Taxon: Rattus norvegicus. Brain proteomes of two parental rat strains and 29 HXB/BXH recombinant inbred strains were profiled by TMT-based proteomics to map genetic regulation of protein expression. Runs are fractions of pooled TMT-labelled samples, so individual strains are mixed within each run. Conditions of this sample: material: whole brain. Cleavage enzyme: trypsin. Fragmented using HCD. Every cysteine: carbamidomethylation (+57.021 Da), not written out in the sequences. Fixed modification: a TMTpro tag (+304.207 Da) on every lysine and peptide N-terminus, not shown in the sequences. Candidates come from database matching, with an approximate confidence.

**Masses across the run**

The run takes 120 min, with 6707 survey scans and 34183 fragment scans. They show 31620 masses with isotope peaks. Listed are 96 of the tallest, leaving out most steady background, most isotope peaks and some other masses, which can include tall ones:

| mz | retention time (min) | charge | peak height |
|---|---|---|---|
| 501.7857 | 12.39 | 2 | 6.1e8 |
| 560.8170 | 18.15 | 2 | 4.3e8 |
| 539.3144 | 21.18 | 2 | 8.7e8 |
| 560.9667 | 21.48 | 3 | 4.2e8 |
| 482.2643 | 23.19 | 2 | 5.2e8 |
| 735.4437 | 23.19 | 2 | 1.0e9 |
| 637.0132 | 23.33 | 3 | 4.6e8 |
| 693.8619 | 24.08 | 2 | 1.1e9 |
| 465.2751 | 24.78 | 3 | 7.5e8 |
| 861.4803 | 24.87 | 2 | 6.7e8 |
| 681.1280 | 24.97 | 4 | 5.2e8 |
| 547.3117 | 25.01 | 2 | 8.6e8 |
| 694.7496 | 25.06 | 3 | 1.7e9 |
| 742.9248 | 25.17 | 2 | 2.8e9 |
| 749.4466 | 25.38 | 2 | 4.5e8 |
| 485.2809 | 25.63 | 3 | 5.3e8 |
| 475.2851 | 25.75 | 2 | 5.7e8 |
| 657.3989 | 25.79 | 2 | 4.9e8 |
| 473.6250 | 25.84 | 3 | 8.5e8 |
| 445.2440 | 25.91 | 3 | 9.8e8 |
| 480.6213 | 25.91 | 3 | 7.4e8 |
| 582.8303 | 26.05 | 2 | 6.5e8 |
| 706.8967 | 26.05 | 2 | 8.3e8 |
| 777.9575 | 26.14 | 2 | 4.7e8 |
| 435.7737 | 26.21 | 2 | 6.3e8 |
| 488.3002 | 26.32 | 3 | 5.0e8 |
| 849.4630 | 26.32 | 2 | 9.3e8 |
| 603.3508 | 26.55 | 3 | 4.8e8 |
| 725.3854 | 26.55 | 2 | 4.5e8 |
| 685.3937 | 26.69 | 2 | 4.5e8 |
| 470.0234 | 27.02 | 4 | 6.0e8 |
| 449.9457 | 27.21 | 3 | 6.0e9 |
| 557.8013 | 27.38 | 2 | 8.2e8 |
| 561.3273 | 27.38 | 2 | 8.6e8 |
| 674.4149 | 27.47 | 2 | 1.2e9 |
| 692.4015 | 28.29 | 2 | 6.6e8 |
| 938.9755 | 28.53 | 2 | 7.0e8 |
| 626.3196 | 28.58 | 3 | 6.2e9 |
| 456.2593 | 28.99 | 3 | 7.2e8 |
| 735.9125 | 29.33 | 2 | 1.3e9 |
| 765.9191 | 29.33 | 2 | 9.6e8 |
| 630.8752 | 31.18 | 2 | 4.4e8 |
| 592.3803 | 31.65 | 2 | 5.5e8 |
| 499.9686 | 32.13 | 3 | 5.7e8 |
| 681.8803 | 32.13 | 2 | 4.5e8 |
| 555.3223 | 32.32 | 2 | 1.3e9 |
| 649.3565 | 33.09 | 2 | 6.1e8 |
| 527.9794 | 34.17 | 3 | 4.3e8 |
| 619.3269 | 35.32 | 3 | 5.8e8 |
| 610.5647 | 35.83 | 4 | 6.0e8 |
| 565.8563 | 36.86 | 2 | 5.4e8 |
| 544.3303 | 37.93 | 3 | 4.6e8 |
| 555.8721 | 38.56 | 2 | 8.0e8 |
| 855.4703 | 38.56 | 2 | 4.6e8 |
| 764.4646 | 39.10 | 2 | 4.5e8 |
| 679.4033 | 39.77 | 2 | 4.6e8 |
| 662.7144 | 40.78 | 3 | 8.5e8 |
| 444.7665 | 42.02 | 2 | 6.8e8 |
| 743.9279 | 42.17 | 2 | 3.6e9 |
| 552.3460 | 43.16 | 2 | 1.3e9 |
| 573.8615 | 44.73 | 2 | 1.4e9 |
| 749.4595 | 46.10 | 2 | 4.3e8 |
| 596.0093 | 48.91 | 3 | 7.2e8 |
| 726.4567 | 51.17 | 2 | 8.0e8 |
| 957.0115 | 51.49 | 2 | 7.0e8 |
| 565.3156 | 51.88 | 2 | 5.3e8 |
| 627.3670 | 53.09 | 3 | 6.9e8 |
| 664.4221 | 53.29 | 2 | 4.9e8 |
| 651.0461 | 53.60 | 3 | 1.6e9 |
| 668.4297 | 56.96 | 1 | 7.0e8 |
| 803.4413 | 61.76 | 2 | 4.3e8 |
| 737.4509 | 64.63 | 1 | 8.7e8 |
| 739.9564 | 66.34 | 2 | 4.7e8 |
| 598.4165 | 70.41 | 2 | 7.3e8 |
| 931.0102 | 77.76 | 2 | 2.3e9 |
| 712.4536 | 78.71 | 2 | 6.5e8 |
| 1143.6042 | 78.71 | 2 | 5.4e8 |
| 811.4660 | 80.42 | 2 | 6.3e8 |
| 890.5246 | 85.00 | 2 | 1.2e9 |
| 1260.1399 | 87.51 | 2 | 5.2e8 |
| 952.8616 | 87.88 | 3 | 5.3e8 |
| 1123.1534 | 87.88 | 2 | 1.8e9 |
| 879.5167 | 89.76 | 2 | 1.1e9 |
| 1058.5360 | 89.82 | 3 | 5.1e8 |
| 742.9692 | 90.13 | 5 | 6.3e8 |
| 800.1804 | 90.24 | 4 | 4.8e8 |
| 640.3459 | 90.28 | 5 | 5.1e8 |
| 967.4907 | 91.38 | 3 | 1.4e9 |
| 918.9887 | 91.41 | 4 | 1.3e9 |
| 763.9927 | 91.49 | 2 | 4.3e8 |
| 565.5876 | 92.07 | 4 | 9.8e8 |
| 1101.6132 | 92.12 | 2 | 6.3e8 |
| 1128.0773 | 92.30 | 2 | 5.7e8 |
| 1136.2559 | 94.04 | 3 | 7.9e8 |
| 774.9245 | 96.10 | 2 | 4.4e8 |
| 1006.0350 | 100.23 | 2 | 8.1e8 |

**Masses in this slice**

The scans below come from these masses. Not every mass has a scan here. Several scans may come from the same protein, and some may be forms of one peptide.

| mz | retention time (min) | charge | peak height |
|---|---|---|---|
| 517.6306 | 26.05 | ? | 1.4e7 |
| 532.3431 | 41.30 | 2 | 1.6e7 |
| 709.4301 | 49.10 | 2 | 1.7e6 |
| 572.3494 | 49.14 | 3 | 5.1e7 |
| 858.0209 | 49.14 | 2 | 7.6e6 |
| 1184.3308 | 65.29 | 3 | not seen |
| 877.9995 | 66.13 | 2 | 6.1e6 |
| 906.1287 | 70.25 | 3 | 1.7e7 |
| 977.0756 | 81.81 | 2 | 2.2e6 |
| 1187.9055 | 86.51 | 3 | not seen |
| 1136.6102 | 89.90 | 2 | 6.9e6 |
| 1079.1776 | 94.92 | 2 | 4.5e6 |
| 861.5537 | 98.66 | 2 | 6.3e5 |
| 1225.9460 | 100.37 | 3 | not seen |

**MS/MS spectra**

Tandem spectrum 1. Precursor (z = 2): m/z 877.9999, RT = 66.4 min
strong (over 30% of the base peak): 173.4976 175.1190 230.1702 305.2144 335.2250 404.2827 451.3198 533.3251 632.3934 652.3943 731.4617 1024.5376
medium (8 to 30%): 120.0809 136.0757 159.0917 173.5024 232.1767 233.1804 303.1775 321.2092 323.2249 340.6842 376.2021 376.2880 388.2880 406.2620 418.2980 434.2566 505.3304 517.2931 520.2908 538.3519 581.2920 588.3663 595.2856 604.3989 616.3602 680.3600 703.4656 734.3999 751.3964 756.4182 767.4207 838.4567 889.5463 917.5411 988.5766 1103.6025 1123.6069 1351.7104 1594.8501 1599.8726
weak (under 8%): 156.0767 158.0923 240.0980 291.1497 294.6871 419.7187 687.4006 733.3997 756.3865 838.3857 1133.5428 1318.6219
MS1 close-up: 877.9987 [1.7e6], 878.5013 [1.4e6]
Peptide call: VEVVWADNSK
Confidence in the match: high, 99%
Source protein: (E3-independent) E2 ubiquitin-conjugating enzyme (Ube2o, A0A8I6A0W6)
Assigned peaks:
159.0917 Imm-W
305.2144 whole tag
376.2880 a1
404.2827 b1
451.3198 y1
505.3304 a2
533.3251 b2
538.3519 y2
604.3989 a3
632.3934 b3
652.3943 y3
703.4656 a4
731.4617 b4
767.4207 y4
838.4567 y5
889.5463 a5
917.5411 b5
988.5766 b6
1024.5376 y6
1103.6025 b7
1123.6069 y7
1351.7104 y9

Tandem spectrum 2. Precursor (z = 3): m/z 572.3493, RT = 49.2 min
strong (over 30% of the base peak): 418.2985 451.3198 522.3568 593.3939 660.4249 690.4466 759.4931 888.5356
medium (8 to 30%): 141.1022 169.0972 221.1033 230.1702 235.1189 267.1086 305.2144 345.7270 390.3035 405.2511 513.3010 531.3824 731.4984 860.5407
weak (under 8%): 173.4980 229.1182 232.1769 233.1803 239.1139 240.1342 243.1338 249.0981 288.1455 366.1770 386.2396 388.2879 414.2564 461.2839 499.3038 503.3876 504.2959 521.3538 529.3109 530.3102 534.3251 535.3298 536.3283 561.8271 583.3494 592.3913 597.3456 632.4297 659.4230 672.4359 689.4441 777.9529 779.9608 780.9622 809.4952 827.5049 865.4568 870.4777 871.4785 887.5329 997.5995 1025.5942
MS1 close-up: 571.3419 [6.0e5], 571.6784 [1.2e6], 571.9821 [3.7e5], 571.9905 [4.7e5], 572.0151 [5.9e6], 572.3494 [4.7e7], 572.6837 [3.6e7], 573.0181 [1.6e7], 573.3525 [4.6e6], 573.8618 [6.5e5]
Peptide call: LLEVEHPAAK
Confidence in the match: high, 99%
Source protein: T-complex protein 1 subunit alpha (Tcp1, P28480)
Assigned peaks:
141.1022 int PA-CO
169.0972 int PA
229.1182 int EV
235.1189 int HP
239.1139 int EH-CO
240.1342 int PAA
243.1338 int LE
249.0981 int EH-H2O
267.1086 int EH
305.2144 whole tag
345.7270 y4^2
366.1770 int VEH
390.3035 a1
414.2564 y5^2
418.2985 b1
451.3198 y1
503.3876 a2
504.2959 b6-H2O^2
513.3010 b6^2
522.3568 y2
531.3824 b2
561.8271 b7^2
593.3939 y3
597.3456 b8^2
632.4297 a3
660.4249 b3
672.4359 y4-H2O
690.4466 y4
731.4984 a4
759.4931 b4
827.5049 y5
860.5407 a5
888.5356 b5
997.5995 a6
1025.5942 b6

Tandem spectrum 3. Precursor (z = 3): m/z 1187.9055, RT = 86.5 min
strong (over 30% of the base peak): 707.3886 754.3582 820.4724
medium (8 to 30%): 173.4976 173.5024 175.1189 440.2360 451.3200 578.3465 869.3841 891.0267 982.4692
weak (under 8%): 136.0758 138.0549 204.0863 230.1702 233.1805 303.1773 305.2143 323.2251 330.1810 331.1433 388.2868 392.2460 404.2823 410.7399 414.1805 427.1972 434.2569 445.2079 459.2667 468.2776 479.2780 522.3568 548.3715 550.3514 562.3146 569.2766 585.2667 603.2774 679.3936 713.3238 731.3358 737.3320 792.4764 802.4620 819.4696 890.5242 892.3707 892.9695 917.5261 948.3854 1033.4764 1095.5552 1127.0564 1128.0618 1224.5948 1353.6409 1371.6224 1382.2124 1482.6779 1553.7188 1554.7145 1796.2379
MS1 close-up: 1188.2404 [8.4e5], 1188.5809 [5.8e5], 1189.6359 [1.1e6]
Peptide call: SSVELPPYSGTQCGIQAEEELLDGQEHQR
Confidence in the match: high, 99%
Source protein: Ubiquitin carboxyl-terminal hydrolase 10 (Usp10, Q3KR59)
Assigned peaks:
136.0758 Imm-Y
175.1189 y1
303.1773 y2
305.2143 whole tag
331.1433 int CGI
392.2460 b1
440.2360 y3
445.2079 int PPYS
479.2780 b2
550.3514 a3
569.2766 y4
578.3465 b3
603.2774 int PPYSGT
679.3936 a4
707.3886 b4
737.3320 y6-NH3
754.3582 y6
792.4764 a5
802.4620 b5-H2O
820.4724 b5
869.3841 y7
917.5261 b6
982.4692 y8
1095.5552 y9
1224.5948 y10
1353.6409 y11
1371.6224 y24^2
1482.6779 y12
1553.7188 y13
1554.7145 y13 M+1

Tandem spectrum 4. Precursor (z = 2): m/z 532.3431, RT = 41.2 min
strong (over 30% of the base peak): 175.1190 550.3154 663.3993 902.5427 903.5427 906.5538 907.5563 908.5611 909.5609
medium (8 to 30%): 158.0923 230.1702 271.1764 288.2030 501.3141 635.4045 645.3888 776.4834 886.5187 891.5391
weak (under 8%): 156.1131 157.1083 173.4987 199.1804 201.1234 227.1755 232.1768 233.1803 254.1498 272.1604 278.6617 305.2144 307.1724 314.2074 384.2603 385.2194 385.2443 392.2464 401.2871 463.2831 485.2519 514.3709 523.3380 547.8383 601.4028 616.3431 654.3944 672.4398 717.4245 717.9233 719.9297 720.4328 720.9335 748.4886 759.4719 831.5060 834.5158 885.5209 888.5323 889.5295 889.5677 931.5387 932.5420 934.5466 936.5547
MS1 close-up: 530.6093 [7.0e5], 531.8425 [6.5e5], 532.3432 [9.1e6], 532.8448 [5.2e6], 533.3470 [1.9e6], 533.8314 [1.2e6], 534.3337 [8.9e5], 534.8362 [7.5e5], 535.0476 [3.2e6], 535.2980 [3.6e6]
Peptide call: SASIILR
Confidence in the match: medium, 75%
Other possibilities: SASLILR (very low, 5%); SASLLLR (very low, 5%)
Mass alone cannot separate the I and L versions.
Source protein: T-complex protein 1 subunit alpha (Tcp1, P28480)
Assigned peaks, taking the likeliest candidate:
157.1083 y1-H2O
158.0923 y1-NH3
175.1190 y1
254.1498 int ASI-H2O
271.1764 y2-NH3
272.1604 int ASI
288.2030 y2
305.2144 whole tag
314.2074 int SII
384.2603 y3-NH3
385.2443 int ASII
392.2464 b1
401.2871 y3
463.2831 b2
514.3709 y4
523.3380 p-H2O^2
550.3154 b3
601.4028 y5
635.4045 a4
645.3888 b4-H2O
663.3993 b4
672.4398 y6
748.4886 a5
776.4834 b5
889.5677 b6

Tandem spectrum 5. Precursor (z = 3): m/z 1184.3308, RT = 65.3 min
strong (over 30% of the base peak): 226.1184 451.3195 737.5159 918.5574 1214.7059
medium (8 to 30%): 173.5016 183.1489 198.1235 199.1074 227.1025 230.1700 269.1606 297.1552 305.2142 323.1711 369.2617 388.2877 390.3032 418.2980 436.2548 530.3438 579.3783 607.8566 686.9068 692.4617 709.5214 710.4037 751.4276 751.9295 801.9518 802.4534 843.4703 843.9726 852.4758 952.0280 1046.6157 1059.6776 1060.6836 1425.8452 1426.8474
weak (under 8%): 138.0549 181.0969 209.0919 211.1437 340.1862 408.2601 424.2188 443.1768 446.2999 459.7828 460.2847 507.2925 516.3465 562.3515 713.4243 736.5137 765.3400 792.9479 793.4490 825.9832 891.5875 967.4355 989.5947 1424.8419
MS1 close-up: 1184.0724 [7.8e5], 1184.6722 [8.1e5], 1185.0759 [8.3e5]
Peptide call: KPGPAPSEETTPTPQPLPAGAPELQK
Confidence in the match: high, 99%
Source protein: Capping protein inhibiting regulator of actin dynamics (Cracd, A0ABK0LCY4)
Assigned peaks:
181.0969 int TP-H2O
183.1489 int PL-CO
198.1235 int PQ-CO
199.1074 int TP
209.0919 int PE-H2O
211.1437 int PL
226.1184 int PQ
227.1025 int PE
297.1552 int PAGA
305.2142 whole tag
323.1711 int PQP
340.1862 int PEL
369.2617 b1^2
424.2188 int PTPQ
436.2548 int PQPL
443.1768 int PSEE
446.2999 b3^2
451.3195 y1
459.7828 y5^2
460.2847 y5^2 M+1
507.2925 int PLPAGA
530.3438 b5^2
562.3515 y2-NH3
579.3783 y2
607.8566 y9^2
686.9068 b8^2
692.4617 y3
709.5214 a1
737.5159 b1
751.4276 b9^2
751.9295 b9^2 M+1
792.9479 b10-H2O^2
793.4490 b10-H2O^2 M+1
801.9518 b10^2
802.4534 b10^2 M+1
843.4703 b11-H2O^2
843.9726 b11-H2O^2 M+1
852.4758 b11^2
891.5875 b3
918.5574 y5
989.5947 y6
1046.6157 y7
1059.6776 b5
1060.6836 b5 M+1
1214.7059 y9
1424.8419 y11
1425.8452 y11 M+1
1426.8474 y11 M+2

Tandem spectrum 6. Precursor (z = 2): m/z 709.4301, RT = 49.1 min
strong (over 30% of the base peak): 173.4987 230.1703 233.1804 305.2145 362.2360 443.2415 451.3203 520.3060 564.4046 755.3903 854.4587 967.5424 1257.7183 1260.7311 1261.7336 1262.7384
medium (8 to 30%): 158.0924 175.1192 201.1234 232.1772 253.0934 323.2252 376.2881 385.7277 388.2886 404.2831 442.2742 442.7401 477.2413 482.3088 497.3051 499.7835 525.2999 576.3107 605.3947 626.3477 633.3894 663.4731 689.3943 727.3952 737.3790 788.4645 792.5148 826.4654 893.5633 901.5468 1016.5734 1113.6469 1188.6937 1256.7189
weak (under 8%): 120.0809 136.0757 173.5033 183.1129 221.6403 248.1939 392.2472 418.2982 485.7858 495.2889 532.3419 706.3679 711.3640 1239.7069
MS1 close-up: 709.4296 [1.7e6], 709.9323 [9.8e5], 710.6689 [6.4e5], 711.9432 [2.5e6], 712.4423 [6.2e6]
Peptide call: GYTEVLK
Confidence in the match: high, 99%
Source protein: Protein phosphatase 1 regulatory subunit 12A (Ppp1r12a, Q10728)
Assigned peaks:
136.0757 Imm-Y
305.2145 whole tag
362.2360 b1
451.3203 y1
497.3051 a2
520.3060 y6-NH3^2
525.2999 b2
564.4046 y2
626.3477 b3
663.4731 y3
727.3952 a4
737.3790 b4-H2O
755.3903 b4
792.5148 y4
826.4654 a5
854.4587 b5
893.5633 y5
967.5424 b6

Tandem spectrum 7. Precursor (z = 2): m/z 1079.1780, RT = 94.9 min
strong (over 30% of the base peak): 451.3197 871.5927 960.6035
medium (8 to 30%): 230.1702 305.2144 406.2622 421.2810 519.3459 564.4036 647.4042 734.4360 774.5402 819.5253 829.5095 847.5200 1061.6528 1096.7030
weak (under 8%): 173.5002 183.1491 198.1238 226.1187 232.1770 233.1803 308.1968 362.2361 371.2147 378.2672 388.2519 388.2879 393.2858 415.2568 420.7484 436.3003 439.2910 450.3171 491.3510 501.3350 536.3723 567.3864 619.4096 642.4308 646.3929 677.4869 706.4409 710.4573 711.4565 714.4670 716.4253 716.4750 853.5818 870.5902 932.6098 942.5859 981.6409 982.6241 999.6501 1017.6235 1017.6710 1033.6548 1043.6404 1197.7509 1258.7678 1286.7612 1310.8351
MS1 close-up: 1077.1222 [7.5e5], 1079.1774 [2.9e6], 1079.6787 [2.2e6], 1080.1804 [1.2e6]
Peptide call: TLQSLLTPQPPLLK
Confidence in the match: high, 99%
Source protein: Nucleoporin 205 (Nup205, A0A8I5ZJ67)
Assigned peaks:
198.1238 int PQ-CO
226.1187 int PQ
305.2144 whole tag
308.1968 int PPL
378.2672 a1
406.2622 b1
415.2568 int SLLT
421.2810 int PPLL
451.3197 y1
491.3510 a2
501.3350 b2-H2O
519.3459 b2
564.4036 y2
619.4096 a3
646.3929 int PQPPLL
647.4042 b3
677.4869 y3
706.4409 a4
716.4253 b4-H2O
734.4360 b4
774.5402 y4
819.5253 a5
829.5095 b5-H2O
847.5200 b5
871.5927 y5
932.6098 a6
942.5859 b6-H2O
960.6035 b6
982.6241 y6-NH3
999.6501 y6
1033.6548 a7
1043.6404 b7-H2O
1061.6528 b7
1096.7030 y7
1197.7509 y8
1258.7678 a9
1286.7612 b9
1310.8351 y9

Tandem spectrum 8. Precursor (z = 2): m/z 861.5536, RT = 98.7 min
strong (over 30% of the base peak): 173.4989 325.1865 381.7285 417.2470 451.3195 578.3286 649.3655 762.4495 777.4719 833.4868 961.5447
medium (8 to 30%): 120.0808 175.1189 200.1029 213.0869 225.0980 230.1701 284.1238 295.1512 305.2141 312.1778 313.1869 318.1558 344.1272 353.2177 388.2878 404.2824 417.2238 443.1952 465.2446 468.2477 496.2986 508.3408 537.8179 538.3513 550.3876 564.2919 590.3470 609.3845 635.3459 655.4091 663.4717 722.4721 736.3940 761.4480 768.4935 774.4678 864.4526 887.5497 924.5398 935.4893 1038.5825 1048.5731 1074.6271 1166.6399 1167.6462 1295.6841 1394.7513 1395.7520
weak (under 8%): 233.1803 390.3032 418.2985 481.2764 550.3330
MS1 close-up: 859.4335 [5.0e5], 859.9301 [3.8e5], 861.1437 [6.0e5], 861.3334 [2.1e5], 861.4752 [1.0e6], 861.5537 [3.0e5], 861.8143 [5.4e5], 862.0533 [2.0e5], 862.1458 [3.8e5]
Peptide call: IGDALLLAISK
Confidence in the match: fairly high, 90%
Source protein: Short transient receptor potential channel 3 (Trpc3, Q9JMI9)
Assigned peaks:
305.2141 whole tag
390.3032 a1
418.2985 b1
451.3195 y1
538.3513 y2
590.3470 b3
722.4721 y4
774.4678 b5
887.5497 b6
Likely interfering peptide: CIALAQLLVEQNFPAIAIHR, charge 3, m/z 861.16; its peaks: y1 175.1189, y2 312.1778, y4 496.2986, b2 578.3286, y5 609.3845, b3 649.3655, b4 762.4495, y7 777.4719, b5 833.4868, y8 924.5398, b6 961.5447, y9 1038.5825, b7 1074.6271, y10 1166.6399, y11 1295.6841, y12 1394.7513

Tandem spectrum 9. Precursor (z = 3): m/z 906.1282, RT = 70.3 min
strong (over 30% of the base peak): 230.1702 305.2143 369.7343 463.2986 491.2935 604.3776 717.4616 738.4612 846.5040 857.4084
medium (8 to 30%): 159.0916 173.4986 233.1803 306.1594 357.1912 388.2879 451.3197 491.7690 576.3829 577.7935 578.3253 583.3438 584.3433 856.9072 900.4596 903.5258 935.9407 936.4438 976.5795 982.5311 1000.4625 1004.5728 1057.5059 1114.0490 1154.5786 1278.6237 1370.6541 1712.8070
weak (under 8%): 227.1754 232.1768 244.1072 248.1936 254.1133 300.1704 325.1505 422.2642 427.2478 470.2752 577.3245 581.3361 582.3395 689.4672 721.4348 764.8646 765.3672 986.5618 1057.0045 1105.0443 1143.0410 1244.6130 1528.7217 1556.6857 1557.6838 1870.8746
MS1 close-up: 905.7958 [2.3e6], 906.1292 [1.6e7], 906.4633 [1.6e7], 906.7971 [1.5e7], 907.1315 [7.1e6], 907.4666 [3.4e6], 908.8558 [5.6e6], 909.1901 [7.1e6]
Peptide call: WLLEGTPSSASEGDEDMRK
Confidence in the match: high, 99%
Source protein: Paralemmin-1 (Palm, Q920Q0)
Assigned peaks:
159.0916 Imm-W
227.1754 int LL
305.2143 whole tag
369.7343 y3^2
427.2478 y4^2
451.3197 y1
463.2986 a1
491.2935 b1
491.7690 y5^2
576.3829 a2
577.7935 y7^2
604.3776 b2
689.4672 a3
717.4616 b3
721.4348 y3-NH3
738.4612 y3
764.8646 y11^2
765.3672 y11^2 M+1
846.5040 b4
856.9072 y13^2
857.4084 y13^2 M+1
900.4596 p-NH3^3
903.5258 b5
935.9407 y15^2
936.4438 y15^2 M+1
976.5795 a6
982.5311 y5
986.5618 b6-H2O
1000.4625 y16^2
1004.5728 b6
1057.0045 y17^2
1057.5059 y17^2 M+1
1154.5786 y7
1370.6541 y9
1528.7217 y11
1712.8070 y13
1870.8746 y15

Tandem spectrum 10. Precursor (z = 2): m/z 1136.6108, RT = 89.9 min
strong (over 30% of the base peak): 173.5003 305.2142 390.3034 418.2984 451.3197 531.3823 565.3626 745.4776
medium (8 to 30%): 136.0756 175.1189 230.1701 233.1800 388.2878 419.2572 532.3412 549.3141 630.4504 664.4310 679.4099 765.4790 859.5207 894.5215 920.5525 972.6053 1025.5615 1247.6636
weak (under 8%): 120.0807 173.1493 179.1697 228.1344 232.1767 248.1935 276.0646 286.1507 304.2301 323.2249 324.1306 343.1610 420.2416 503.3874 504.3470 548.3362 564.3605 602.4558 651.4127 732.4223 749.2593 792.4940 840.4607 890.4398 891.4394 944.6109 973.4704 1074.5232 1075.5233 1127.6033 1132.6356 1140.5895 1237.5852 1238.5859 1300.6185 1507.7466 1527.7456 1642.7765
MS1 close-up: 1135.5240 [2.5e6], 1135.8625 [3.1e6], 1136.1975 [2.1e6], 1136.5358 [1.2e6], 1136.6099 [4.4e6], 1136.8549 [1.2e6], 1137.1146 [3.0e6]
Peptide call: ILVDNLCDMETVNK
Confidence in the match: high, 99%
Source protein: Protein phosphatase 1 regulatory subunit 12A (Ppp1r12a, Q10728)
Assigned peaks:
228.1344 int NL
276.0646 int CD
305.2142 whole tag
343.1610 int DNL
390.3034 a1
418.2984 b1
451.3197 y1
503.3874 a2
531.3823 b2
548.3362 y2-NH3
565.3626 y2
602.4558 a3
630.4504 b3
664.4310 y3
745.4776 b4
765.4790 y4
859.5207 b5
894.5215 y5
944.6109 a6
972.6053 b6
1025.5615 y6
1127.6033 p-H2O^2
1132.6356 b7
1140.5895 y7
1247.6636 b8
1300.6185 y8
1507.7466 b10
1527.7456 y10
1642.7765 y11

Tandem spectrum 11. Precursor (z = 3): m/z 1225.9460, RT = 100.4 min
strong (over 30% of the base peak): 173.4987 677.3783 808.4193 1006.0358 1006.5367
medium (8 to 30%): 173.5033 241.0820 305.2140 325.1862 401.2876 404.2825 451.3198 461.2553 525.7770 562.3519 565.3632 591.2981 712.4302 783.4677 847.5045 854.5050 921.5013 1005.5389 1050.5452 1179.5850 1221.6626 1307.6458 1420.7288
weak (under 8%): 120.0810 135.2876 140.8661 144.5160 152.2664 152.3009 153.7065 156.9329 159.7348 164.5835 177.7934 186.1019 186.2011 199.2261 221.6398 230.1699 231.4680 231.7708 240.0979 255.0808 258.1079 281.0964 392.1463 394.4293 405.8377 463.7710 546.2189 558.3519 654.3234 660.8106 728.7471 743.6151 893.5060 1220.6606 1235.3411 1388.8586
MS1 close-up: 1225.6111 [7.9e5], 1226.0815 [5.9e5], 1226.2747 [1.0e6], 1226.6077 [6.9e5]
Peptide call: VGTDMLEEQITAFEDYVQSM[+15.9949]DVAAFNK
Confidence in the match: fairly high, 90%
Source protein: Elongation factor 1-beta (Eef1b2, A6IPG1)
Assigned peaks:
120.0810 Imm-F
305.2140 whole tag
392.1463 int FED
404.2825 b1
451.3198 y1
562.3519 b3
565.3632 y2
677.3783 b4
712.4302 y3
783.4677 y4
808.4193 b5
854.5050 y5
893.5060 a6
921.5013 b6
1050.5452 b7
1179.5850 b8
1307.6458 b9
1420.7288 b10

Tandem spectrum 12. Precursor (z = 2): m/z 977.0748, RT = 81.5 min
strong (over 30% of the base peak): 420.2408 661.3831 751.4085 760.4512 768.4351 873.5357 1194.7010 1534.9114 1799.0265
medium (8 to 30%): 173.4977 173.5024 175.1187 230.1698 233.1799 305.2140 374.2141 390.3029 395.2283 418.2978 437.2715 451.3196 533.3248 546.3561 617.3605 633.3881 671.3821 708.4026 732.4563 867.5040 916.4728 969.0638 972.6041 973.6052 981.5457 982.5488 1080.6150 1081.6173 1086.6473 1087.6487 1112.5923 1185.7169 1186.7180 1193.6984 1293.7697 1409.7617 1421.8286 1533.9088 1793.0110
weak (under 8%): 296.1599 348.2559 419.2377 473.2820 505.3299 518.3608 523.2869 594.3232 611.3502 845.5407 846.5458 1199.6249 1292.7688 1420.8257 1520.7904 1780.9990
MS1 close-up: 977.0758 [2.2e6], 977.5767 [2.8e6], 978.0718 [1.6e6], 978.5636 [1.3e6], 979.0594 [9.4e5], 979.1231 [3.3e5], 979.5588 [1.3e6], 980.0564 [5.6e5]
Peptide call: DIQVIVNVPPTVQAR
Confidence in the match: high, 99%
Source protein: Neural cell adhesion molecule 1 (Ncam1, P13596)
Assigned peaks:
175.1187 y1
296.1599 int PPT
305.2140 whole tag
374.2141 y3
395.2283 int VPPT
420.2408 b1
473.2820 y4
505.3299 a2
523.2869 int PPTVQ
533.3248 b2
594.3232 int PPTVQA
633.3881 a3
661.3831 b3
671.3821 y6
732.4563 a4
751.4085 y7-NH3
760.4512 b4
768.4351 y7
845.5407 a5
846.5458 a5 M+1
867.5040 y8
873.5357 b5
972.6041 b6
973.6052 b6 M+1
981.5457 y9
1080.6150 y10
1086.6473 b7
1087.6487 b7 M+1
1185.7169 b8
1186.7180 b8 M+1
1193.6984 y11
1292.7688 y12
1420.8257 y13
1533.9088 y14

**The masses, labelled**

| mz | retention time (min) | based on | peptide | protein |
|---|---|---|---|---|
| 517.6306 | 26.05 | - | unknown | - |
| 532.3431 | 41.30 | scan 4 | SASIILR (I or L uncertain) | Tcp1 |
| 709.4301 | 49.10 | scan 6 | GYTEVLK | Ppp1r12a |
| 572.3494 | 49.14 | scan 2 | LLEVEHPAAK | Tcp1 |
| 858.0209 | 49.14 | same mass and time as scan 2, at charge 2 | LLEVEHPAAK | Tcp1 |
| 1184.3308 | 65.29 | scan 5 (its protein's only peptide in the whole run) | KPGPAPSEETTPTPQPLPAGAPELQK | Cracd (rests on one peptide) |
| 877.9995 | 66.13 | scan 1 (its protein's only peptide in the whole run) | VEVVWADNSK | Ube2o (rests on one peptide) |
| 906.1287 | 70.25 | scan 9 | WLLEGTPSSASEGDEDMRK | Palm |
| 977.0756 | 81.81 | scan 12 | DIQVIVNVPPTVQAR | Ncam1 |
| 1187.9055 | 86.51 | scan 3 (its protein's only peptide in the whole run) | SSVELPPYSGTQCGIQAEEELLDGQEHQR | Usp10 (rests on one peptide) |
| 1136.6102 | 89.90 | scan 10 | ILVDNLCDMETVNK | Ppp1r12a |
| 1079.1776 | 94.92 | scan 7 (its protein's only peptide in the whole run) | TLQSLLTPQPPLLK | Nup205 (rests on one peptide) |
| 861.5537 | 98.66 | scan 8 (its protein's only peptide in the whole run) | IGDALLLAISK | Trpc3 (rests on one peptide) |
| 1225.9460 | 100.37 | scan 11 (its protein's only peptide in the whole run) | VGTDMLEEQITAFEDYVQSM[+15.9949]DVAAFNK | Eef1b2 (rests on one peptide) |

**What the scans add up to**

- Scans 2 and 4: 2 peptides of T-complex protein 1 subunit alpha (Tcp1, P28480). These scans cover residues 64-73 and 372-378 of its 556 residues.
- Scans 6 and 10: 2 peptides of Protein phosphatase 1 regulatory subunit 12A (Ppp1r12a, Q10728). These scans cover residues 210-216 and 250-263 of its 1032 residues.